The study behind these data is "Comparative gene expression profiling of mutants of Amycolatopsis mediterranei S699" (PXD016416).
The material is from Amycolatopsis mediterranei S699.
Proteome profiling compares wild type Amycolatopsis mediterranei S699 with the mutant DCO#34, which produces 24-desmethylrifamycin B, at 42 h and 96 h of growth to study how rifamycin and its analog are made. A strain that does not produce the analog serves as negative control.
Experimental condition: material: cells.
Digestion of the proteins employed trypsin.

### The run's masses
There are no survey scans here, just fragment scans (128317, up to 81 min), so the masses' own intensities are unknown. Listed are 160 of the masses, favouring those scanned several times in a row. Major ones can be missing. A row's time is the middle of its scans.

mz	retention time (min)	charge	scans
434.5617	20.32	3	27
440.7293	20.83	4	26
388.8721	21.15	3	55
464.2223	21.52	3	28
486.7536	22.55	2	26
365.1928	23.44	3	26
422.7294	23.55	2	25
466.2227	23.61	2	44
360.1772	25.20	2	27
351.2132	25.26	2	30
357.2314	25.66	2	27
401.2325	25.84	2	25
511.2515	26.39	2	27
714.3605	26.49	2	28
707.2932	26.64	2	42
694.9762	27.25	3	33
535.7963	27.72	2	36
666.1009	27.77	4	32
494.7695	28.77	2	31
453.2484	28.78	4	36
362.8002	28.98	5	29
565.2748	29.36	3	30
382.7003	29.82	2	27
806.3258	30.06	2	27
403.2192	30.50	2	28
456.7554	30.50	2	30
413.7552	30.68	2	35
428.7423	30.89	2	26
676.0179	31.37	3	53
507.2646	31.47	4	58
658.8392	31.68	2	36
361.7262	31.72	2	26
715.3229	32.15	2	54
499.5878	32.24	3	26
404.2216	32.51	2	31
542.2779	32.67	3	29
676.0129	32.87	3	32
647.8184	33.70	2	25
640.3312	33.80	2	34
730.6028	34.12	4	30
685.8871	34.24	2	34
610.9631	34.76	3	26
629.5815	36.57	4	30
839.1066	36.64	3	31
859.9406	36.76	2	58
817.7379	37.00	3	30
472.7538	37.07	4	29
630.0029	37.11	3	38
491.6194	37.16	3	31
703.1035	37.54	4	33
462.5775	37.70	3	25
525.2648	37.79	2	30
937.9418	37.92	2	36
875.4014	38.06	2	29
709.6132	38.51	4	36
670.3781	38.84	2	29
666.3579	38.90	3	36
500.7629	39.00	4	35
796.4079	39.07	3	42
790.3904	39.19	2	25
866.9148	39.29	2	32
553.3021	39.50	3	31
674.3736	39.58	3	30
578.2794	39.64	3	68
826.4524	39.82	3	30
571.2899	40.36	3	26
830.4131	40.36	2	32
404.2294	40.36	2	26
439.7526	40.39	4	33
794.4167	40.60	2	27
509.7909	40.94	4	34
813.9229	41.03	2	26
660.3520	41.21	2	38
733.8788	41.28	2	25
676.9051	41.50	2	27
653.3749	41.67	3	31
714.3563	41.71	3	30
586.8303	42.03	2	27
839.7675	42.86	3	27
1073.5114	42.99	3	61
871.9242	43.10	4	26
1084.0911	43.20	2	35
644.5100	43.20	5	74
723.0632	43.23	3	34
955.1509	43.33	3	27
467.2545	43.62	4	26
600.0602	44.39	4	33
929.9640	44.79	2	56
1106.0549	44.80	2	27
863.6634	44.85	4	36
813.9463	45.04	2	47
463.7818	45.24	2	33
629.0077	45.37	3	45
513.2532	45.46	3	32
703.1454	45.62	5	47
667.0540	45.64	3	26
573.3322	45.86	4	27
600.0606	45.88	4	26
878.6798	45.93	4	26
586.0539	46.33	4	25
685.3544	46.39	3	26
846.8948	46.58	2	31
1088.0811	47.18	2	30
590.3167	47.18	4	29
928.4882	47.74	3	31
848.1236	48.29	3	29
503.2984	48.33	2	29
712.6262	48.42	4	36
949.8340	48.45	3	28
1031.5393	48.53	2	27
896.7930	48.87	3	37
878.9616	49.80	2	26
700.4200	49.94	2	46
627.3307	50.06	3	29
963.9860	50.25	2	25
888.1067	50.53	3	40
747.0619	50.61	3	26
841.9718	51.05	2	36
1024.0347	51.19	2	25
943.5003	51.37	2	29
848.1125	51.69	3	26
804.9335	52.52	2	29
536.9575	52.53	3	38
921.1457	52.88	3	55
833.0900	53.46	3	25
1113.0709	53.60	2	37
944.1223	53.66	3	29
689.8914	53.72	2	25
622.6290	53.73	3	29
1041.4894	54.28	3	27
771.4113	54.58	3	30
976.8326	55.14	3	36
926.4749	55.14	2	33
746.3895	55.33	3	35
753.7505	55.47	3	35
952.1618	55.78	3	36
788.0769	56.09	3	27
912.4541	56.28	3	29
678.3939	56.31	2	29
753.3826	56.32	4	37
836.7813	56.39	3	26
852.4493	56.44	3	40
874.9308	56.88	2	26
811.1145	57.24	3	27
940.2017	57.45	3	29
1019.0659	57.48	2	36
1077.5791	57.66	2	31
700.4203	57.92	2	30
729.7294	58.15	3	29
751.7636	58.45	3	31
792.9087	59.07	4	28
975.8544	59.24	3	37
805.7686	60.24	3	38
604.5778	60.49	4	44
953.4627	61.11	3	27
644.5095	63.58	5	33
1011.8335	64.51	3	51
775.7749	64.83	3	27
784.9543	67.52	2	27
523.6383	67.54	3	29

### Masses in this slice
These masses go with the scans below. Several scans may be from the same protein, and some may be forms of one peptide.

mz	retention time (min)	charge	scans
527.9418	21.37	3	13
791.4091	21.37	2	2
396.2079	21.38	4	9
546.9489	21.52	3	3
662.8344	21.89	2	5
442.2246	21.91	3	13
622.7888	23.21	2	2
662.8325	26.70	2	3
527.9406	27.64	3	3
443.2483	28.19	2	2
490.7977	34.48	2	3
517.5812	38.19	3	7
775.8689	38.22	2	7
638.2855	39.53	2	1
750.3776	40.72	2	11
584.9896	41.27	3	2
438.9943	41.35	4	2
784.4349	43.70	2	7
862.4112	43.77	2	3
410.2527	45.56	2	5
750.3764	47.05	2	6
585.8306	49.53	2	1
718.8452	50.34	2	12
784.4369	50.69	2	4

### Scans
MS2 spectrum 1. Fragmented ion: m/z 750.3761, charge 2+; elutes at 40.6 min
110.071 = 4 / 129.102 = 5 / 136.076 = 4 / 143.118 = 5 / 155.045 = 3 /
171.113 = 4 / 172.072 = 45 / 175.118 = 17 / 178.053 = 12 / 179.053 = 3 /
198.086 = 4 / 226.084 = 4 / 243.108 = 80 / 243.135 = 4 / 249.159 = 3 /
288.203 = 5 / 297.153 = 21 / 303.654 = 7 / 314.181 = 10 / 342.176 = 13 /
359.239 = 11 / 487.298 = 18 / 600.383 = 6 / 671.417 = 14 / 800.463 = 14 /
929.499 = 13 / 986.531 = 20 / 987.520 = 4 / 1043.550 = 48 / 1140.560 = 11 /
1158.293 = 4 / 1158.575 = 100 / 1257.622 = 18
Marked peaks: 175.118 y1 +R; 288.203 y2 +L; 359.239 y3 +A; 487.298 y4 +Q; 600.383 y5 +I; 671.417 y6 +A; 800.463 y7 +E; 929.499 y8 +E; 986.531 y9 +G; 1043.550 y10 +G; 1158.575 y11 +D; 172.072 b2 +GN; 243.108 b3 +A; 342.176 b4 +V; 1140.560 y11-H2O; 155.045 b2-NH3; 226.084 b3-NH3; 314.181 a4; 143.118 internal AV-CO; 171.113 internal AV
Candidate: GNAVDGGEEAIQALR 0.99

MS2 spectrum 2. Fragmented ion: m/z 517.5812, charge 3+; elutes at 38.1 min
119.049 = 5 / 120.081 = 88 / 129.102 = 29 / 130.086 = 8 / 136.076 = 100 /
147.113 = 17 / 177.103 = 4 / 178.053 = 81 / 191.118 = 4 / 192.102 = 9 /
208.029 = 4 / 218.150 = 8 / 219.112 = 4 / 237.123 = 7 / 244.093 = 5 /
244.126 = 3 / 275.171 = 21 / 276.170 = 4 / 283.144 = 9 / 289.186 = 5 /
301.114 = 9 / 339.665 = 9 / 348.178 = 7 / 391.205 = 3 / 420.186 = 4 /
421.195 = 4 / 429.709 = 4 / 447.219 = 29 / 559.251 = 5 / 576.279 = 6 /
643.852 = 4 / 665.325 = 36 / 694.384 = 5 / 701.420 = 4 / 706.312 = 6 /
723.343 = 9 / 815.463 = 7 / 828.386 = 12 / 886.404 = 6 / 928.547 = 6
Marked peaks: 147.113 y1 +K; 218.150 y2 +A; 275.171 y3 +G; 447.219 y5 +GD; 665.325 y7 +FA; 828.386 y8 +Y; 276.170 b2 +FK; 576.279 b5 +DQG; 723.343 b6 +F; 886.404 b7 +Y; 129.102 y1-H2O; 130.086 y1-NH3; 559.251 b5-NH3; 706.312 b6-NH3; 191.118 internal FA-CO; 219.112 internal FA; 244.093 internal DQ; 301.114 internal DQG; 120.081 imm(F); 136.076 imm(Y)
Candidate: FKDQGFYFAGDGAK 0.99
Further peaks fit a co-eluting peptide: YTDDKLNADLLAAK (3+, m/z 517.61): 289.186 y3; 701.420 y7; 815.463 y8; 928.547 y9

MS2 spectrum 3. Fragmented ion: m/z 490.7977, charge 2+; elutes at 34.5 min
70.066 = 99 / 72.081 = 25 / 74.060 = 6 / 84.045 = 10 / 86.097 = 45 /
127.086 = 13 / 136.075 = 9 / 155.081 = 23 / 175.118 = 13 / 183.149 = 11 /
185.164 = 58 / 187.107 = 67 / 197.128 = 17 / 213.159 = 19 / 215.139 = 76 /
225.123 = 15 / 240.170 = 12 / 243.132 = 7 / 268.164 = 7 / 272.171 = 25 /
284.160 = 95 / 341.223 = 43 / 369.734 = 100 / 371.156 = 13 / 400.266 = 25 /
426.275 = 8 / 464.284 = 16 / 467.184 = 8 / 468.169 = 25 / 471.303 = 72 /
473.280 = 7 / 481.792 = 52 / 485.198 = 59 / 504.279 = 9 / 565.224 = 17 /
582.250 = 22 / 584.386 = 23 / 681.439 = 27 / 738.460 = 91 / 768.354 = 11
Marked peaks: 175.118 y1 +R; 272.171 y2 +P; 400.266 y3 +K; 471.303 y4 +A; 584.386 y5 +I; 681.439 y6 +P; 341.223 y6(2+); 738.460 y7 +G; 369.734 y7(2+); 426.275 y8(2+) +I; 243.132 b2 +EI; 225.123 b2-H2O; 215.139 a2; 481.792 p-H2O(2+); 127.086 internal GP-CO; 155.081 internal GP; 268.164 internal IGP; 70.066 imm(P); 84.045 imm(E-H2O); 86.097 imm(L/I)
Candidate: EIGPIAKPR 0.99

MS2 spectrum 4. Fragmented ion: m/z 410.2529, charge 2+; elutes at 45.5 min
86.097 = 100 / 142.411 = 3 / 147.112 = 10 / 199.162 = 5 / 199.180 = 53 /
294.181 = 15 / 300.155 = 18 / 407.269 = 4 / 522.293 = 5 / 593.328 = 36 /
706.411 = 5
Marked peaks: 147.112 y1 +K; 294.181 y2 +F; 407.269 y3 +L; 522.293 y4 +D; 593.328 y5 +A; 706.411 y6 +I; 199.180 a2; 300.155 internal IAD; 86.097 imm(L/I)
Candidate: LIADLFK 0.99

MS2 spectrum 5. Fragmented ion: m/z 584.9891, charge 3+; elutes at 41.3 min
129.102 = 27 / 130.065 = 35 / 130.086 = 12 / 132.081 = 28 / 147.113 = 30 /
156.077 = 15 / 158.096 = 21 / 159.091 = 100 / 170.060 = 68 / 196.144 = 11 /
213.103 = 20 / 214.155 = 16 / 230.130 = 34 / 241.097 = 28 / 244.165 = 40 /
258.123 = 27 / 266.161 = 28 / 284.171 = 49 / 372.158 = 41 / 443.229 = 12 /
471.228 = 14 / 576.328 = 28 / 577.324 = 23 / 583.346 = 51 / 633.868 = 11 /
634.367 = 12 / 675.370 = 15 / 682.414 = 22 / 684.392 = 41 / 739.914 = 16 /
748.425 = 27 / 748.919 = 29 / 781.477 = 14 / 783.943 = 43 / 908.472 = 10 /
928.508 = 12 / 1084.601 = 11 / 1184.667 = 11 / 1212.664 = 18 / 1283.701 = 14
Marked peaks: 147.113 y1 +K; 284.171 y2 +H; 577.324 y10(2+); 633.868 y11(2+) +L; 684.392 y12(2+) +T; 748.425 y13(2+) +Q; 783.943 y14(2+) +A; 258.123 b2 +WA; 129.102 y1-H2O; 130.086 y1-NH3; 266.161 y2-H2O; 739.914 y13-NH3(2+); 230.130 a2; 159.091 imm(W); 634.367 y11(2+) isotope
Candidate: WAQTLGDRPIAFIHK 0.99

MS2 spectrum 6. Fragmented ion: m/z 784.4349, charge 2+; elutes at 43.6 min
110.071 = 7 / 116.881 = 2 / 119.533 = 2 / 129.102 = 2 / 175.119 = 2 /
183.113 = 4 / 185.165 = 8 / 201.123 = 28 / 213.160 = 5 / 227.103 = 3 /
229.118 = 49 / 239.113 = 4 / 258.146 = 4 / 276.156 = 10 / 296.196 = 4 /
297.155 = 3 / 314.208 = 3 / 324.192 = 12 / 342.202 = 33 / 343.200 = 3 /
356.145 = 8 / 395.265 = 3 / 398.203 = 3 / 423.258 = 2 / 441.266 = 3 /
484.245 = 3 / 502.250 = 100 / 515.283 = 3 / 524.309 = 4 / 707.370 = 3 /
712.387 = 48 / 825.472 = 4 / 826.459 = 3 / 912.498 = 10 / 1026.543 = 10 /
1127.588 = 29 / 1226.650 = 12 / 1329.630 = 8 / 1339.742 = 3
Marked peaks: 276.156 y2 +EK; 502.250 y4 +PE; 712.387 y6 +PI; 825.472 y7 +L; 912.498 y8 +S; 1026.543 y9 +N; 1127.588 y10 +T; 1226.650 y11 +V; 1339.742 y12 +I; 229.118 b2 +EV; 342.202 b3 +I; 441.266 b4 +V; 129.102 y1-H2O; 258.146 y2-H2O; 484.245 y4-H2O; 324.192 b3-H2O; 423.258 b4-H2O; 524.309 b5-H2O; 201.123 a2; 314.208 a3; 185.165 internal VI-CO; 213.160 internal VI; 227.103 internal PE; 356.145 internal PEE
Candidate: EVIVTNSLPIPEEK 0.99

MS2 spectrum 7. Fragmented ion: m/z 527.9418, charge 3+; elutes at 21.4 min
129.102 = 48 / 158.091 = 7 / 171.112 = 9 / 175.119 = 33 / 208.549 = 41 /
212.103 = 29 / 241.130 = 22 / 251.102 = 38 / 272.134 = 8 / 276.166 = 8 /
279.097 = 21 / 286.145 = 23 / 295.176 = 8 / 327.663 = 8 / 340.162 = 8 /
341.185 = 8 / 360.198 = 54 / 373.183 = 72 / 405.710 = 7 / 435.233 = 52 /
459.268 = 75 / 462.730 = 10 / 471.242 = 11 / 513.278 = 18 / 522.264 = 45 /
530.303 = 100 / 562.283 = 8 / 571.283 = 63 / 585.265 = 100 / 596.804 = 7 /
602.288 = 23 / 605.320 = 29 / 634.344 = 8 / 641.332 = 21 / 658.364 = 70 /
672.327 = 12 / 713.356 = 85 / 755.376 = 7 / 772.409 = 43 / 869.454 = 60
Marked peaks: 175.119 y1 +R; 360.198 y3 +AN; 459.268 y4 +V; 530.303 y5 +A; 658.364 y6 +Q; 772.409 y7 +N; 869.454 y8 +P; 435.233 y8(2+); 605.320 y11(2+) +PDK; 373.183 b3 +TRD; 585.265 b5 +PD; 713.356 b6 +K; 405.710 b7(2+) +P; 462.730 b8(2+) +N; 562.283 b10(2+) +QA; 158.091 y1-NH3; 272.134 y2-NH3; 513.278 y5-NH3; 641.332 y6-NH3; 755.376 y7-NH3; 596.804 y11-NH3(2+); 241.130 b2-NH3; 522.264 p-NH3(3+); 171.112 internal AV; 212.103 internal PN; 340.162 internal PNQ; 341.185 internal PDK
Candidate: TRDPDKPNQAVANR 0.99

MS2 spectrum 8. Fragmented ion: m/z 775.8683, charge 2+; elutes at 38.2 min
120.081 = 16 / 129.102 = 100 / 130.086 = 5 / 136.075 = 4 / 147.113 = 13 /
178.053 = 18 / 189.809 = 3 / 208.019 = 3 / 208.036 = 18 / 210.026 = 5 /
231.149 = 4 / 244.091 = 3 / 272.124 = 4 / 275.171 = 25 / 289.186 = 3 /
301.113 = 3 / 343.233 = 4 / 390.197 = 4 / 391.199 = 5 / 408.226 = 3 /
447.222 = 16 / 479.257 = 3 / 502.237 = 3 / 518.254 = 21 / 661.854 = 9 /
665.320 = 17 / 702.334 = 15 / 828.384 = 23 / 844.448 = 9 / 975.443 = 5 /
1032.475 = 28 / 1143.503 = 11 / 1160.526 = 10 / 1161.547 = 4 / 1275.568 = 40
The same neutral mass as scan 2, in a different charge state and at about the same time. The peaks in common include scan 2's y1, y3, y5, y7 and y8.
Marked peaks: 147.113 y1 +K; 275.171 y3 +GA; 390.197 y4 +D; 447.222 y5 +G; 518.254 y6 +A; 665.320 y7 +F; 828.384 y8 +Y; 975.443 y9 +F; 1032.475 y10 +G; 1160.526 y11 +Q; 1275.568 y12 +D; 702.334 y13(2+) +K; 391.199 b3 +FKD; 1161.547 b10; 129.102 y1-H2O; 130.086 y1-NH3; 502.237 b4-NH3; 1143.503 b10-H2O; 244.091 internal DQ; 301.113 internal DQG; 120.081 imm(F); 136.075 imm(Y)
Candidate: FKDQGFYFAGDGAK 0.99

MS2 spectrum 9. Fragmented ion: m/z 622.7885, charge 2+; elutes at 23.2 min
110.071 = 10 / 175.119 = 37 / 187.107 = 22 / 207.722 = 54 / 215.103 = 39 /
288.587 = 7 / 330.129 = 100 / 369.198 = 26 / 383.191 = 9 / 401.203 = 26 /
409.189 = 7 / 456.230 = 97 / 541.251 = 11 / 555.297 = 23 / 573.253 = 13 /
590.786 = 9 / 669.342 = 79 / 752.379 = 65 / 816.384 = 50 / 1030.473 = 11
Marked peaks: 175.119 y1 +R; 369.198 y3 +GH; 456.230 y4 +S; 555.297 y5 +V; 669.342 y6 +N; 816.384 y7 +M[Oxidation]; 1030.473 y9 +DV; 573.253 y10(2+) +D; 215.103 b2 +VD; 330.129 b3 +D; 752.379 y7-CH4SO; 541.251 y10-CH4SO(2+); 187.107 a2; 590.786 p-CH4SO(2+); 110.071 imm(H)
Candidate: VDDVM[Oxidation]NVSGHR 0.99

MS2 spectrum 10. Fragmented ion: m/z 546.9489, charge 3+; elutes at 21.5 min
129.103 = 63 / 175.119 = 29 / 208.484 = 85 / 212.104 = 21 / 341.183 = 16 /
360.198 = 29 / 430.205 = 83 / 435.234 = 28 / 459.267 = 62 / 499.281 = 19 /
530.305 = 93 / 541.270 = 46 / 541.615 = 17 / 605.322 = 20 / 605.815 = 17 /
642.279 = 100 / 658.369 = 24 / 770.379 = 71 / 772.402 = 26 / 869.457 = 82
Compared with scan 7, the neutral mass is about 57.02 Da heavier. The peaks in common include that scan's y3, y4, y5, y6, y7, y8, y8(2+) and y11(2+). Moved by the same mass: that scan's b3 to 430.205, b5 to 642.279, b6 to 770.379.
Marked peaks: 175.119 y1 +R; 360.198 y3 +AN; 459.267 y4 +V; 530.305 y5 +A; 658.369 y6 +Q; 772.402 y7 +N; 869.457 y8 +P; 435.234 y8(2+); 499.281 y9(2+) +K; 605.322 y11(2+) +PD; 430.205 b3 +[Carbamidomethyl]-TRD; 642.279 b5 +PD; 770.379 b6 +K; 541.270 p-NH3(3+); 212.104 internal PN; 341.183 internal PDK
Candidate: [Carbamidomethyl]-TRDPDKPNQAVANR 0.70 or TRD[Carbamidomethyl]PDKPNQAVANR 0.05
Localization is not certain.

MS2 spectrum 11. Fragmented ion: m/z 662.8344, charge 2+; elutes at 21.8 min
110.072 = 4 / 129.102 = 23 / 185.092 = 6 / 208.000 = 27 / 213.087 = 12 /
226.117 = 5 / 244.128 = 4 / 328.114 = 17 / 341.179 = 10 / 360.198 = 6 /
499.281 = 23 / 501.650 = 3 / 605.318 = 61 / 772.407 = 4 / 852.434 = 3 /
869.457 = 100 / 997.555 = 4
Against scan 7, this peptide measures about 257.15 Da lighter. Shared peaks include that scan's y3, y7, y8 and y11(2+). Shifted by that mass: scan 7's b5 to 328.114 (b3 here).
Marked peaks: 360.198 y3 +ANR; 772.407 y7; 869.457 y8 +P; 997.555 y9 +K; 499.281 y9(2+); 605.318 y11(2+) +PD; 213.087 b2 +DP; 328.114 b3 +D; 852.434 y8-NH3; 185.092 a2; 244.128 internal DK; 341.179 internal PDK
Candidate: DPDKPNQAVANR 0.99

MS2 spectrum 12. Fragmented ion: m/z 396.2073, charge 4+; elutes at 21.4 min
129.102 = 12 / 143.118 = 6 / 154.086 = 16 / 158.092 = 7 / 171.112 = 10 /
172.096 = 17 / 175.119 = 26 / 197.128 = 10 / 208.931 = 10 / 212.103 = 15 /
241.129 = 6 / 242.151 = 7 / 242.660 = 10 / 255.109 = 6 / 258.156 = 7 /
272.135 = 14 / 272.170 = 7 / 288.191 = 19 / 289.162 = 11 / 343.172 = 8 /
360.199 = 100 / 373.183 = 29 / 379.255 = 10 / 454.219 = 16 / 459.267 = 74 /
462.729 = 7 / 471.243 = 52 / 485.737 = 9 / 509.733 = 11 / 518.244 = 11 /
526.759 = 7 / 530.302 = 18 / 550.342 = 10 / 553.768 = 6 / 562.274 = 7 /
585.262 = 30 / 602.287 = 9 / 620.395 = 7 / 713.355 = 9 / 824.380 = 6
The same neutral mass as scan 7, at another charge and at about the same time. The peaks in common include that scan's b5, b6, b8(2+), b10(2+), y1, y3, y4 and y5.
Marked peaks: 175.119 y1 +R; 289.162 y2 +N; 360.199 y3 +A; 459.267 y4 +V; 530.302 y5 +A; 258.156 b2 +TR; 373.183 b3 +D; 585.262 b5 +PD; 713.355 b6 +K; 462.729 b8(2+) +PN; 526.759 b9(2+) +Q; 562.274 b10(2+) +A; 158.092 y1-NH3; 272.135 y2-NH3; 343.172 y3-NH3; 241.129 b2-NH3; 454.219 b8-NH3(2+); 518.244 b9-NH3(2+); 553.768 b10-NH3(2+); 143.118 internal AV-CO; 171.112 internal AV; 212.103 internal PN; 242.151 internal AVA
Candidate: TRDPDKPNQAVANR 0.99

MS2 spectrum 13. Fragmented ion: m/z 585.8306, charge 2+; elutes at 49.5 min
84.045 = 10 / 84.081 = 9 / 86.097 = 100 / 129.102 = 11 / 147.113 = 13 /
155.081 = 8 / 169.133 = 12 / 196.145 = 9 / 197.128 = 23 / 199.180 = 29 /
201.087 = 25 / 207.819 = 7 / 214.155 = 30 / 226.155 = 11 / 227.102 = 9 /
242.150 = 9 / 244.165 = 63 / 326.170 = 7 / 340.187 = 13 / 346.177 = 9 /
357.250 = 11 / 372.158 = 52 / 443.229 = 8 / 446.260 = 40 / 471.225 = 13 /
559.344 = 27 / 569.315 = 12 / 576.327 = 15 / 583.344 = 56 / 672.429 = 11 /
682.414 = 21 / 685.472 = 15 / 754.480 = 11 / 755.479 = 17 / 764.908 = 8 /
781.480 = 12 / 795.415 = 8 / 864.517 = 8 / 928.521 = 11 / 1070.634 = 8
Marked peaks: 147.113 y1 +K; 244.165 y2 +P; 357.250 y3 +L; 583.344 y5 +PE; 682.414 y6 +V; 781.480 y7 +V; 928.521 y8 +M[Oxidation]; 242.150 b2 +QI; 129.102 y1-H2O; 226.155 y2-H2O; 864.517 y8-CH4SO; 372.158 b3-NH3; 471.225 b4-NH3; 569.315 b5-H2O; 214.155 a2; 576.327 p-H2O(2+); 169.133 internal VP-CO; 197.128 internal VP; 227.102 internal PE; 326.170 internal VPE; 340.187 internal PEL; 346.177 internal M[Oxidation]VV; 443.229 internal M[Oxidation]VVP; 84.045 imm(E-H2O); 84.081 imm(K-NH3); 86.097 imm(L/I)
Candidate: QIM[Oxidation]VVPELPK isolated at M+1 0.90

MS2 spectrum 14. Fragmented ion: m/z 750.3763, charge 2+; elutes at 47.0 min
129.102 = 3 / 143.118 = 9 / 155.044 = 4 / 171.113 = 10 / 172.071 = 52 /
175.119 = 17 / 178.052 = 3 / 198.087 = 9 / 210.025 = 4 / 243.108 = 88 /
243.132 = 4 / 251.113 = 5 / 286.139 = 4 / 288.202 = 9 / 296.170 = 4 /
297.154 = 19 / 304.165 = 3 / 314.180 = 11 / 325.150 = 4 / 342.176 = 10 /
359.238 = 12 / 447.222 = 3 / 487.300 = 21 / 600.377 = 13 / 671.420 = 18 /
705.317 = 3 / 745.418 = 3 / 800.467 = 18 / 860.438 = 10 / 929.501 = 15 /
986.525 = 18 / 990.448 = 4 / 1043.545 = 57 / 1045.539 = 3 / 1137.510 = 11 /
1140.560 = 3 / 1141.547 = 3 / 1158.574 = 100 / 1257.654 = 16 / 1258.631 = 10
The same precursor as scan 1, but 6 min later. Recurring here: scan 1's y4, y5, y6, y7, y8, y9, y10 and y11.
Marked peaks: 175.119 y1 +R; 288.202 y2 +L; 359.238 y3 +A; 487.300 y4 +Q; 600.377 y5 +I; 671.420 y6 +A; 800.467 y7 +E; 929.501 y8 +E; 986.525 y9 +G; 1043.545 y10 +G; 1158.574 y11 +D; 1257.654 y12 +V; 172.071 b2 +GN; 243.108 b3 +A; 342.176 b4 +V; 1140.560 y11-H2O; 1141.547 y11-NH3; 155.044 b2-NH3; 325.150 b4-NH3; 314.180 a4; 143.118 internal AV-CO; 171.113 internal AV; 286.139 internal AVD
Candidate: GNAVDGGEEAIQALR 0.99

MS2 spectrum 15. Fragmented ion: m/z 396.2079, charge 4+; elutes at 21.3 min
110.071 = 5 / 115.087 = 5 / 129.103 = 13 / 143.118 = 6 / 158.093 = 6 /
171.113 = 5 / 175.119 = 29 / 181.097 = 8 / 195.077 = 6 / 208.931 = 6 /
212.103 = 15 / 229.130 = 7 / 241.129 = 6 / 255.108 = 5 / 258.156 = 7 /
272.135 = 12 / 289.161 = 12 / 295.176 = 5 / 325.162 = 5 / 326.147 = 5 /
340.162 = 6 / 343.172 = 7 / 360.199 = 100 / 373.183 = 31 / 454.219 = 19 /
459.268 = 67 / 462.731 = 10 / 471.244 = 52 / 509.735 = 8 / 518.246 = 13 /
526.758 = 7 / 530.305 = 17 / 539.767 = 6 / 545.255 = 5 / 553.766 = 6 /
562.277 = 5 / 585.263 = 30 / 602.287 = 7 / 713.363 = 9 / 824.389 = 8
Same neutral mass as scan 7, in a different charge state and at about the same time. The peaks in common include that scan's b5, b6, b8(2+), b10(2+), y1, y3, y4 and y5.
Marked peaks: 175.119 y1 +R; 289.161 y2 +N; 360.199 y3 +A; 459.268 y4 +V; 530.305 y5 +A; 258.156 b2 +TR; 373.183 b3 +D; 585.263 b5 +PD; 713.363 b6 +K; 462.731 b8(2+) +PN; 526.758 b9(2+) +Q; 562.277 b10(2+) +A; 158.093 y1-NH3; 272.135 y2-NH3; 343.172 y3-NH3; 241.129 b2-NH3; 454.219 b8-NH3(2+); 518.246 b9-NH3(2+); 553.766 b10-NH3(2+); 143.118 internal AV-CO; 171.113 internal AV; 212.103 internal PN; 340.162 internal PNQ
Candidate: TRDPDKPNQAVANR 0.99

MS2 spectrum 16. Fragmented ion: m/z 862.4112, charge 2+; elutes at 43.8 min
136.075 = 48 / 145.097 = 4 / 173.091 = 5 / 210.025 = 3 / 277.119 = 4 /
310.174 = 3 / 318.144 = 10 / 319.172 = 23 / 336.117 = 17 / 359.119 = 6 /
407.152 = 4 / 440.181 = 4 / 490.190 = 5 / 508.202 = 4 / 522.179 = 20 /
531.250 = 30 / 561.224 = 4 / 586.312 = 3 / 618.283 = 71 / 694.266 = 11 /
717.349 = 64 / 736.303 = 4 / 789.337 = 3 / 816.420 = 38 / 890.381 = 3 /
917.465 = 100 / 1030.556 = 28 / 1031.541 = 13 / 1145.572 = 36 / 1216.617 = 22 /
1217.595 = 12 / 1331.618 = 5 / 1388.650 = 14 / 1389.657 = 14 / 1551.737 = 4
Marked peaks: 319.172 y3 +SGR; 531.250 y5 +PD; 618.283 y6 +S; 717.349 y7 +V; 816.420 y8 +V; 917.465 y9 +T; 1030.556 y10 +I; 1145.572 y11 +D; 1216.617 y12 +A; 1388.650 y14 +GD; 1551.737 y15 +Y; 173.091 b2 +AT; 508.202 b5 +YGD; 694.266 b7 +AD; 318.144 b3-H2O; 490.190 b5-H2O; 561.224 b6-H2O; 789.337 b8-H2O; 890.381 b9-H2O; 145.097 a2; 336.117 internal YGD; 359.119 internal GDAD; 407.152 internal YGDA; 136.075 imm(Y); 1389.657 y14 isotope
Candidate: ATYGDADITVVSPDSGR 0.99

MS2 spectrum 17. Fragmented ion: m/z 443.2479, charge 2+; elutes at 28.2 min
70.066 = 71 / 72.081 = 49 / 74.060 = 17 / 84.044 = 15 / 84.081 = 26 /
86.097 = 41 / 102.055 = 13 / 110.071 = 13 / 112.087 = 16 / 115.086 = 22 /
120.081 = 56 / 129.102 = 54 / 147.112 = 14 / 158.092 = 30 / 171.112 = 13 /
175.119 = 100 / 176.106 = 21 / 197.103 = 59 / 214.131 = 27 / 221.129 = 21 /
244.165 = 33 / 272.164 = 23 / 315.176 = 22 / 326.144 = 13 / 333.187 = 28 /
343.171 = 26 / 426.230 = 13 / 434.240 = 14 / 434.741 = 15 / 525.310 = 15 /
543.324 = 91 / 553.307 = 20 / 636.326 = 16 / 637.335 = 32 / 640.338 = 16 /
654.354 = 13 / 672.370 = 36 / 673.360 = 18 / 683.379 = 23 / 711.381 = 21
Marked peaks: 175.119 y1 +R; 333.187 y3 +SA; 543.324 y5 +PI; 272.164 y5(2+); 672.370 y6 +E; 214.131 b2 +GR; 343.171 b3 +E; 553.307 b5 +PI; 640.338 b6 +S; 711.381 b7 +A; 158.092 y1-NH3; 525.310 y5-H2O; 654.354 y6-H2O; 197.103 b2-NH3; 326.144 b3-NH3; 315.176 a3; 683.379 a7; 434.240 p-H2O(2+); 434.741 p-NH3(2+); 70.066 imm(P); 84.044 imm(E-H2O); 86.097 imm(L/I); 102.055 imm(E); 112.087 imm(R-NH3)
Candidate: GREPISAR 0.99

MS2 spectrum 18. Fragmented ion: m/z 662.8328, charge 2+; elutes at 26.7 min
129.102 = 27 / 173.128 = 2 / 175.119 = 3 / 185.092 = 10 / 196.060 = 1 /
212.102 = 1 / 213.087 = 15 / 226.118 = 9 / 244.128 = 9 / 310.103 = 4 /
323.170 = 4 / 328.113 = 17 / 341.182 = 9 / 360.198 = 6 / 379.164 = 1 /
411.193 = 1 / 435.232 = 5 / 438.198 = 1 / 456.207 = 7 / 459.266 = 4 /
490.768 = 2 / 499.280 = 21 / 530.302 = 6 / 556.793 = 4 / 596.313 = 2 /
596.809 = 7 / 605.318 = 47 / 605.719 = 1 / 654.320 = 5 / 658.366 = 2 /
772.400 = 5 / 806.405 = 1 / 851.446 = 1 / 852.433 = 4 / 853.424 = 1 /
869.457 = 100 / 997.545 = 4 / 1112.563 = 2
The same precursor as scan 11, but 5 min later. Recurring here: scan 11's b2, b3, y3, y7, y8, y9, y9(2+) and y11(2+).
Marked peaks: 175.119 y1 +R; 360.198 y3 +AN; 459.266 y4 +V; 530.302 y5 +A; 658.366 y6 +Q; 772.400 y7 +N; 869.457 y8 +P; 435.232 y8(2+); 997.545 y9 +K; 499.280 y9(2+); 556.793 y10(2+) +D; 605.318 y11(2+) +P; 213.087 b2 +DP; 328.113 b3 +D; 456.207 b4 +K; 852.433 y8-NH3; 490.768 y9-NH3(2+); 596.313 y11-H2O(2+); 596.809 y11-NH3(2+); 310.103 b3-H2O; 438.198 b4-H2O; 185.092 a2; 654.320 p-NH3(2+); 212.102 internal PN; 244.128 internal DK; 341.182 internal PDK
Candidate: DPDKPNQAVANR 0.99

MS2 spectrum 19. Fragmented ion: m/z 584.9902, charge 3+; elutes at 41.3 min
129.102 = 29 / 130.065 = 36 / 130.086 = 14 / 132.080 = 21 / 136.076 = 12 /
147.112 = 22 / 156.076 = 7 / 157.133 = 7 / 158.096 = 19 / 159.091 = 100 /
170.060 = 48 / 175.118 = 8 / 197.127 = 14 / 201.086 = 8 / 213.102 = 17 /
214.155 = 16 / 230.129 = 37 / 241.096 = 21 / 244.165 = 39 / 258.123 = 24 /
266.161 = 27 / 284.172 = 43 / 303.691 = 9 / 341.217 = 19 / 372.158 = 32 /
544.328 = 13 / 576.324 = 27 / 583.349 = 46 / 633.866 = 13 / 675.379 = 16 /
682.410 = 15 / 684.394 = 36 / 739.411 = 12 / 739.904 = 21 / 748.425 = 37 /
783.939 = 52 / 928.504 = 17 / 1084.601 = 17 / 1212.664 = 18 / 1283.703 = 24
The same precursor as scan 5 and at about the same time. Shared peaks include scan 5's b2, y1, y2, y11(2+), y12(2+), y13(2+) and y14(2+).
Marked peaks: 147.112 y1 +K; 284.172 y2 +H; 544.328 y4 +FI; 633.866 y11(2+); 684.394 y12(2+) +T; 748.425 y13(2+) +Q; 783.939 y14(2+) +A; 258.123 b2 +WA; 129.102 y1-H2O; 130.086 y1-NH3; 266.161 y2-H2O; 675.379 y12-H2O(2+); 739.411 y13-H2O(2+); 739.904 y13-NH3(2+); 230.129 a2; 159.091 imm(W)
Candidate: WAQTLGDRPIAFIHK 0.99

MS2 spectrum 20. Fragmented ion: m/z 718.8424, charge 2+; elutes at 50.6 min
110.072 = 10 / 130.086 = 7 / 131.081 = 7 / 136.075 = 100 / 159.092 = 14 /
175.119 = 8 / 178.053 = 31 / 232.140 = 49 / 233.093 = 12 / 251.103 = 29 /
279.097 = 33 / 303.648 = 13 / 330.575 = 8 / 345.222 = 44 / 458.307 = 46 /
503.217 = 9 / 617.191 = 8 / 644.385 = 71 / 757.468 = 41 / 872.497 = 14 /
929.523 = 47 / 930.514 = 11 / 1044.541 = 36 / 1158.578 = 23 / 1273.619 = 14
Marked peaks: 175.119 y1 +R; 232.140 y2 +G; 345.222 y3 +L; 458.307 y4 +L; 644.385 y5 +W; 757.468 y6 +I; 872.497 y7 +D; 929.523 y8 +G; 1044.541 y9 +D; 1158.578 y10 +N; 1273.619 y11 +D; 279.097 b2 +YD; 251.103 a2; 136.075 imm(Y); 159.092 imm(W)
Candidate: YDNDGDIWLLGR 0.99

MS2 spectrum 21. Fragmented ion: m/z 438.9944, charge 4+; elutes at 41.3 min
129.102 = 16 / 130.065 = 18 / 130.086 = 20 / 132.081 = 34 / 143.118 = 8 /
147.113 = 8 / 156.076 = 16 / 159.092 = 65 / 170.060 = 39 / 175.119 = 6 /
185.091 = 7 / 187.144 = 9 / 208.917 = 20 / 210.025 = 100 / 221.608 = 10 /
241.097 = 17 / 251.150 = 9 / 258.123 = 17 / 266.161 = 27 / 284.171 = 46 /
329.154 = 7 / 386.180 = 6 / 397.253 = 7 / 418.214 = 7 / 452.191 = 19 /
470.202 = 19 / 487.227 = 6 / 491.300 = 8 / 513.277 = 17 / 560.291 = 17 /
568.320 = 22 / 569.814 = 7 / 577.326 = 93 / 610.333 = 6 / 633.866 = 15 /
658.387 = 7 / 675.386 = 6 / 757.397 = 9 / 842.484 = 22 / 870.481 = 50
The same neutral mass as scan 19, in a different charge state and at about the same time. Shared peaks include scan 19's b2, y1, y2 and y11(2+).
Marked peaks: 147.113 y1 +K; 284.171 y2 +H; 397.253 y3 +I; 491.300 y8(2+); 577.326 y10(2+) +GD; 633.866 y11(2+) +L; 258.123 b2 +WA; 386.180 b3 +Q; 487.227 b4 +T; 129.102 y1-H2O; 130.086 y1-NH3; 266.161 y2-H2O; 568.320 y10-H2O(2+); 675.386 y12-H2O(2+); 470.202 b4-NH3; 251.150 internal IH; 329.154 internal GDR; 159.092 imm(W)
Candidate: WAQTLGDRPIAFIHK 0.99

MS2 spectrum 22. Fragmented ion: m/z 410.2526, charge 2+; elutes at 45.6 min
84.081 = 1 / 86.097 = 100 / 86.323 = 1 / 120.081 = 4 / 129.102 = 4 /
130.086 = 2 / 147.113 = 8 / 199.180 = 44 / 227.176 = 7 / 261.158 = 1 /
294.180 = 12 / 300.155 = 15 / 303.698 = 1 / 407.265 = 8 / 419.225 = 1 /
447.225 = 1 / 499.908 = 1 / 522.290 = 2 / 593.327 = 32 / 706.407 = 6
Same precursor as scan 4 and at about the same time. Recurring here: that scan's y1, y2, y3, y4, y5 and y6.
Marked peaks: 147.113 y1 +K; 294.180 y2 +F; 407.265 y3 +L; 522.290 y4 +D; 593.327 y5 +A; 706.407 y6 +I; 227.176 b2 +LI; 129.102 y1-H2O; 130.086 y1-NH3; 199.180 a2; 261.158 internal LF; 300.155 internal IAD; 447.225 internal ADLF; 84.081 imm(K-NH3); 86.097 imm(L/I); 120.081 imm(F)
Candidate: LIADLFK 0.99

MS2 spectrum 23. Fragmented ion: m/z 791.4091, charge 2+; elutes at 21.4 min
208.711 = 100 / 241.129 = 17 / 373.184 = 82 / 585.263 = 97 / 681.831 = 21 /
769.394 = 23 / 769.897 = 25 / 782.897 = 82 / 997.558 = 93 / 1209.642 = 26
Marked peaks: 997.558 y9; 1209.642 y11 +PD; 373.184 b3 +TRD; 585.263 b5 +PD; 241.129 b2-NH3; 782.897 p-NH3(2+)
Candidate: TRDPDKPNQAVANR 0.60

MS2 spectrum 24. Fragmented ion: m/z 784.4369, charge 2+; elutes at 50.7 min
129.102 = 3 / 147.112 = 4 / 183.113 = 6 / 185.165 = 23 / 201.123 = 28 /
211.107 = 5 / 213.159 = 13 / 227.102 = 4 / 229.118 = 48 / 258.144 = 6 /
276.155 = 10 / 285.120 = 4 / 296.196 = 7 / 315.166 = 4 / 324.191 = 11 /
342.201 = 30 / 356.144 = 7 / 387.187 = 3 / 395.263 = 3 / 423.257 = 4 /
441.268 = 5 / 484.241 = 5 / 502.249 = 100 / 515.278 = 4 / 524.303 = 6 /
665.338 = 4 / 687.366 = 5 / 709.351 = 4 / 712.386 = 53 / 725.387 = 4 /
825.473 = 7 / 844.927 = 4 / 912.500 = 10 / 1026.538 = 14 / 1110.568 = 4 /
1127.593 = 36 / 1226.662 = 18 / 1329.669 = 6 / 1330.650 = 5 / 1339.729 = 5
Same precursor as scan 6, but 7 min later. Shared peaks include that scan's y4, y6, y7, y8, y9, y10, y11 and y12.
Marked peaks: 147.112 y1 +K; 276.155 y2 +E; 502.249 y4 +PE; 712.386 y6 +PI; 825.473 y7 +L; 912.500 y8 +S; 1026.538 y9 +N; 1127.593 y10 +T; 1226.662 y11 +V; 1339.729 y12 +I; 229.118 b2 +EV; 342.201 b3 +I; 441.268 b4 +V; 129.102 y1-H2O; 258.144 y2-H2O; 387.187 y3-H2O; 484.241 y4-H2O; 1110.568 y10-NH3; 211.107 b2-H2O; 324.191 b3-H2O; 423.257 b4-H2O; 524.303 b5-H2O; 725.387 b7-H2O; 201.123 a2; 185.165 internal VI-CO; 213.159 internal VI; 227.102 internal PE; 315.166 internal VTN; 356.144 internal PEE
Candidate: EVIVTNSLPIPEEK 0.99

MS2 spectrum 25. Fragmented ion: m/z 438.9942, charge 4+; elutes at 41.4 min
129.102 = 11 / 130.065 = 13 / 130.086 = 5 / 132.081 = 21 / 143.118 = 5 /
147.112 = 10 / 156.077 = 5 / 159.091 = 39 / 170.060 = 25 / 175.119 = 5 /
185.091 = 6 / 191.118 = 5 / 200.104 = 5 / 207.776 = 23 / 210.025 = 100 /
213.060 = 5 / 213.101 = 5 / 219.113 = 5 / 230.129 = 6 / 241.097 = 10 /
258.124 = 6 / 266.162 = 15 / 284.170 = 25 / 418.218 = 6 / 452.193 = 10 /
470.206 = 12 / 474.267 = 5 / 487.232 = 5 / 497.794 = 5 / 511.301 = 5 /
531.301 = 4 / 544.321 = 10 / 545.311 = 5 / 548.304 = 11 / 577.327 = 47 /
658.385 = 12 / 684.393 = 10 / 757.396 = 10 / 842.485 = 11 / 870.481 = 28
The same precursor as scan 21 and at about the same time. Shared peaks include scan 21's b2, b4, y1, y2 and y10(2+).
Marked peaks: 147.112 y1 +K; 284.170 y2 +H; 544.321 y4 +FI; 577.327 y10(2+); 684.393 y12(2+) +TL; 258.124 b2 +WA; 487.232 b4 +QT; 129.102 y1-H2O; 130.086 y1-NH3; 266.162 y2-H2O; 470.206 b4-NH3; 230.129 a2; 159.091 imm(W)
Candidate: WAQTLGDRPIAFIHK 0.99

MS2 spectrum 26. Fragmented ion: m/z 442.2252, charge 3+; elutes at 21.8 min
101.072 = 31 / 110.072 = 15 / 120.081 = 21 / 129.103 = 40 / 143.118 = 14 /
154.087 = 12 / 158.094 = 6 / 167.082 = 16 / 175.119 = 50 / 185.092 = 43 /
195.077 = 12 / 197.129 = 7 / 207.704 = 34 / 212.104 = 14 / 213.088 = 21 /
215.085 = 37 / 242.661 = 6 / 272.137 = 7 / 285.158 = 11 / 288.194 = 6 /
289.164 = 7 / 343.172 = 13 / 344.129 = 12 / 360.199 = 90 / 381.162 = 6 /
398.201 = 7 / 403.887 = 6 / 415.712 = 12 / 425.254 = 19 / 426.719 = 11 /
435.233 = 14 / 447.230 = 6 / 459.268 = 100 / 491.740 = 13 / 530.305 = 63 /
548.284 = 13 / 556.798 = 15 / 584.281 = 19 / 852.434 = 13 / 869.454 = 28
Same neutral mass as scan 11, at another charge and at about the same time. The peaks in common include scan 11's b2, y3 and y8.
Marked peaks: 175.119 y1 +R; 289.164 y2 +N; 360.199 y3 +A; 459.268 y4 +V; 530.305 y5 +A; 869.454 y8 +PNQ; 435.233 y8(2+); 556.798 y10(2+) +DK; 213.088 b2 +DP; 158.094 y1-NH3; 272.137 y2-NH3; 343.172 y3-NH3; 852.434 y8-NH3; 426.719 y8-NH3(2+); 548.284 y10-NH3(2+); 195.077 b2-H2O; 185.092 a2; 212.104 internal PN; 285.158 internal VAN; 101.072 imm(Q)
Candidate: DPDKPNQAVANR 0.99

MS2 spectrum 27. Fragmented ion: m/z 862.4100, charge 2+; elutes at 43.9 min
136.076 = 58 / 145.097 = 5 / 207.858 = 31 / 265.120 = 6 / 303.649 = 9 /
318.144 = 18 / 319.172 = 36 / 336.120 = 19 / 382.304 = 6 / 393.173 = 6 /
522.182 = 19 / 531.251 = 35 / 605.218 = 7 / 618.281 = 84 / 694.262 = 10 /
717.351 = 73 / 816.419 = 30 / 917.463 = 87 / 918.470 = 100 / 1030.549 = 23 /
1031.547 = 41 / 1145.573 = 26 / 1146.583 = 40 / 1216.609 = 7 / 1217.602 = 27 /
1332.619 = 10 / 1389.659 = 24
Same precursor as scan 16 and at about the same time. Shared peaks include that scan's y5, y6, y7, y8, y9, y10, y11 and y12.
Marked peaks: 319.172 y3 +SGR; 531.251 y5 +PD; 618.281 y6 +S; 717.351 y7 +V; 816.419 y8 +V; 917.463 y9 +T; 1030.549 y10 +I; 1145.573 y11 +D; 1216.609 y12 +A; 393.173 b4; 694.262 b7 +DAD; 318.144 b3-H2O; 145.097 a2; 136.076 imm(Y); 918.470 y9 isotope
Candidate: ATYGDADITVVSPDSGR 0.99

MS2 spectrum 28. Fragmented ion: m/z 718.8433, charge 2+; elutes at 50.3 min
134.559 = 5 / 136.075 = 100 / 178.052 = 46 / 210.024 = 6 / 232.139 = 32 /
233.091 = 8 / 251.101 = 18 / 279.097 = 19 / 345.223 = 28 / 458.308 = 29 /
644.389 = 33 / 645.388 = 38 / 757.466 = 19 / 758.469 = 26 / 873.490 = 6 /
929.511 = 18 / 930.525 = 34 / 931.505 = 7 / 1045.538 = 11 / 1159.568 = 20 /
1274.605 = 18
Same precursor as scan 20 and at about the same time. The peaks in common include scan 20's b2, y2, y3, y4, y5, y6 and y8.
Marked peaks: 232.139 y2 +GR; 345.223 y3 +L; 458.308 y4 +L; 644.389 y5 +W; 757.466 y6 +I; 929.511 y8 +GD; 279.097 b2 +YD; 251.101 a2; 136.075 imm(Y)
Candidate: YDNDGDIWLLGR 0.99

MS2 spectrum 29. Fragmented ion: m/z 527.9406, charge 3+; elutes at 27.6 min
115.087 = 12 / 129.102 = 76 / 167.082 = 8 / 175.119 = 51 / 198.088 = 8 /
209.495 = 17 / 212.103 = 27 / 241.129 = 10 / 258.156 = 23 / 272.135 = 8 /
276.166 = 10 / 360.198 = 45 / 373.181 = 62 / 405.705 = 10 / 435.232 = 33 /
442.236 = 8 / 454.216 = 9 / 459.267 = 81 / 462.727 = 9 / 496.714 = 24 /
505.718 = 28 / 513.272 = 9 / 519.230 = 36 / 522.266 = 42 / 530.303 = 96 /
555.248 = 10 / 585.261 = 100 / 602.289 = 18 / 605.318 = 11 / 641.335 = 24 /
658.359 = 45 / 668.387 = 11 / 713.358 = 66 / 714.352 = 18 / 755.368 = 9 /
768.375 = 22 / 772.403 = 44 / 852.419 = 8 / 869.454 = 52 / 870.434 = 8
Same neutral mass as scan 12, in a different charge state, but 6 min later. The peaks in common include that scan's b3, b5, b6, b8(2+), y1, y3, y4 and y5.
Marked peaks: 175.119 y1 +R; 360.198 y3 +AN; 459.267 y4 +V; 530.303 y5 +A; 658.359 y6 +Q; 772.403 y7 +N; 869.454 y8 +P; 435.232 y8(2+); 605.318 y11(2+) +PDK; 258.156 b2 +TR; 373.181 b3 +D; 585.261 b5 +PD; 713.358 b6 +K; 405.705 b7(2+) +P; 462.727 b8(2+) +N; 272.135 y2-NH3; 442.236 y4-NH3; 513.272 y5-NH3; 641.335 y6-NH3; 755.368 y7-NH3; 852.419 y8-NH3; 241.129 b2-NH3; 454.216 b8-NH3(2+); 522.266 p-NH3(3+); 212.103 internal PN
Candidate: TRDPDKPNQAVANR 0.99

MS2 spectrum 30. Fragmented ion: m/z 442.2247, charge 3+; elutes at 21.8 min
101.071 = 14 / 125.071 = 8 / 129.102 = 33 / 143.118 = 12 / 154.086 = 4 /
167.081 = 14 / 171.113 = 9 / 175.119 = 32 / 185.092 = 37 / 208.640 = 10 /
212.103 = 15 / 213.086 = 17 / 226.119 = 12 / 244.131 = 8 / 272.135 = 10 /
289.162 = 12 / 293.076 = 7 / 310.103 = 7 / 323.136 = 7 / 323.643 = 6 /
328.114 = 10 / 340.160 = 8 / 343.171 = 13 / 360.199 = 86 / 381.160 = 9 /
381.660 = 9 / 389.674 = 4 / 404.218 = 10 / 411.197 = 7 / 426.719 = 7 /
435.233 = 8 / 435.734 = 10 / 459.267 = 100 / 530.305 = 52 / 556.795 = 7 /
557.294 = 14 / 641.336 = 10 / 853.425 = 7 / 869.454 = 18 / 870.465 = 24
The same neutral mass as scan 18, in a different charge state, but 5 min earlier. Recurring here: that scan's b3, y1, y3, y4, y5, y8, y8(2+) and y10(2+).
Marked peaks: 175.119 y1 +R; 289.162 y2 +N; 360.199 y3 +A; 459.267 y4 +V; 530.305 y5 +A; 869.454 y8 +PNQ; 435.233 y8(2+); 556.795 y10(2+) +DK; 213.086 b2 +DP; 328.114 b3 +D; 272.135 y2-NH3; 343.171 y3-NH3; 641.336 y6-NH3; 426.719 y8-NH3(2+); 310.103 b3-H2O; 389.674 b7-NH3(2+); 185.092 a2; 143.118 internal AV-CO; 171.113 internal AV; 212.103 internal PN; 244.131 internal DK; 340.160 internal PNQ; 411.197 internal PNQA; 101.071 imm(Q)
Candidate: DPDKPNQAVANR 0.99

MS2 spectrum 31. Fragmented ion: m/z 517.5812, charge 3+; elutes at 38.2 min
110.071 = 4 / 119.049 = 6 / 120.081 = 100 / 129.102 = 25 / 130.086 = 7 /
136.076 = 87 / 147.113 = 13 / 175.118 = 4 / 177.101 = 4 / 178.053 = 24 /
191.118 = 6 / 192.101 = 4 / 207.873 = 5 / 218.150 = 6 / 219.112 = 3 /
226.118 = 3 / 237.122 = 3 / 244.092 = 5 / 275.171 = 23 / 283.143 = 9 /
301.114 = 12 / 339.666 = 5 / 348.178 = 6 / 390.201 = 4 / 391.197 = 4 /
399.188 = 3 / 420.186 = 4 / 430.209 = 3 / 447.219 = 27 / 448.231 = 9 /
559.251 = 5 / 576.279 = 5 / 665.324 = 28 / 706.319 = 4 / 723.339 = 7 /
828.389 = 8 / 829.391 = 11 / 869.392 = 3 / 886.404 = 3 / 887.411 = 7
Same precursor as scan 2 and at about the same time. Shared peaks include that scan's b6, b7, y1, y2, y3, y5, y7 and y8.
Marked peaks: 147.113 y1 +K; 218.150 y2 +A; 275.171 y3 +G; 390.201 y4 +D; 447.219 y5 +G; 665.324 y7 +FA; 828.389 y8 +Y; 391.197 b3 +FKD; 576.279 b5 +QG; 723.339 b6 +F; 886.404 b7 +Y; 129.102 y1-H2O; 130.086 y1-NH3; 559.251 b5-NH3; 706.319 b6-NH3; 191.118 internal FA-CO; 219.112 internal FA; 244.092 internal DQ; 301.114 internal DQG; 120.081 imm(F); 136.076 imm(Y)
Candidate: FKDQGFYFAGDGAK 0.99

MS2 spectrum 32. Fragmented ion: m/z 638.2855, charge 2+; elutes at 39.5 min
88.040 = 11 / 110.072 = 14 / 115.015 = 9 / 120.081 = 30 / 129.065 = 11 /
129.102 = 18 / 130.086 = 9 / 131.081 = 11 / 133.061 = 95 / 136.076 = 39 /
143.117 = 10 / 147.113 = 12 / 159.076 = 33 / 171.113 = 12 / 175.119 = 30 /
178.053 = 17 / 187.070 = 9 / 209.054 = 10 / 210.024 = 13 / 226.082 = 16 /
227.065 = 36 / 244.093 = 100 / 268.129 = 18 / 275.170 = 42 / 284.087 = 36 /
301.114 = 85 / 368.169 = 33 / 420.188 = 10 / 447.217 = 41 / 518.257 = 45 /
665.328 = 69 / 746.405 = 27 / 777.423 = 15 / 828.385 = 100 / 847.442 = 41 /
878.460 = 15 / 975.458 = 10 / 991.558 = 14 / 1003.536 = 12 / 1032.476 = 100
Compared with scan 2, this peptide measures about 275.17 Da lighter. Recurring here: that scan's y1, y3, y5, y7 and y8. Shifted by that mass: scan 2's b5 to 301.114 (b3 here).
Marked peaks: 147.113 y1 +K; 275.170 y3 +GA; 447.217 y5 +GD; 518.257 y6 +A; 665.328 y7 +F; 828.385 y8 +Y; 975.458 y9 +F; 1032.476 y10 +G; 244.093 b2 +DQ; 301.114 b3 +G; 129.102 y1-H2O; 130.086 y1-NH3; 226.082 b2-H2O; 227.065 b2-NH3; 284.087 b3-NH3; 88.040 a1; 129.065 internal AG; 120.081 imm(F); 136.076 imm(Y)
Candidate: DQGFYFAGDGAK 0.99

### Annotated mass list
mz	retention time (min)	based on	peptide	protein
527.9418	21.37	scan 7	TRDPDKPNQAVANR	prs
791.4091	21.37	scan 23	TRDPDKPNQAVANR (uncertain)	prs, if the peptide is right
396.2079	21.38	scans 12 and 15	TRDPDKPNQAVANR	prs
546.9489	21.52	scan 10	[Carbamidomethyl]-TRDPDKPNQAVANR (uncertain)	prs, if the peptide is right
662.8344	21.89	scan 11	DPDKPNQAVANR	prs
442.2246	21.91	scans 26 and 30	DPDKPNQAVANR	prs
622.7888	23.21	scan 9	VDDVM[Oxidation]NVSGHR	acsA
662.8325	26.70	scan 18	DPDKPNQAVANR	prs
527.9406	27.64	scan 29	TRDPDKPNQAVANR	prs
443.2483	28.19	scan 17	GREPISAR	prs
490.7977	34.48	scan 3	EIGPIAKPR	acsA
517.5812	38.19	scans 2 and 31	FKDQGFYFAGDGAK	acsA
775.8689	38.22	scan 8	FKDQGFYFAGDGAK	acsA
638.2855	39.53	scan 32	DQGFYFAGDGAK	acsA
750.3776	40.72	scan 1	GNAVDGGEEAIQALR	acsA
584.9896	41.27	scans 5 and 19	WAQTLGDRPIAFIHK	prs
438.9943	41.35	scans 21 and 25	WAQTLGDRPIAFIHK	prs
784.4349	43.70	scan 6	EVIVTNSLPIPEEK	prs
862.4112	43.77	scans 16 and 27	ATYGDADITVVSPDSGR	prs
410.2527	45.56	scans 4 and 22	LIADLFK	prs
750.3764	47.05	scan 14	GNAVDGGEEAIQALR	acsA
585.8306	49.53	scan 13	QIM[Oxidation]VVPELPK isolated at M+1	acsA
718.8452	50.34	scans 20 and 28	YDNDGDIWLLGR	acsA
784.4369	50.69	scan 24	EVIVTNSLPIPEEK	prs

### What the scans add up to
- Scans 1, 2, 3, 8, 9, 13, 14, 20, 28, 31 and 32: 7 peptides of Acetyl-coenzyme A synthetase (acsA, A0A9R0P7A7). These scans cover residues 499-535, 576-590 and 596-614 of its 660 residues.
- Scans 4, 5, 6, 7, 11, 12, 15, 16, 17, 18, 19, 21, 22, 24, 25, 26, 27, 29 and 30: 7 peptides of Ribose-phosphate pyrophosphokinase (prs, A0A9R0P699). These scans cover residues 111-125, 165-181, 188-216 and 278-291 of its 326 residues. Scans 10 and 23 may belong here too.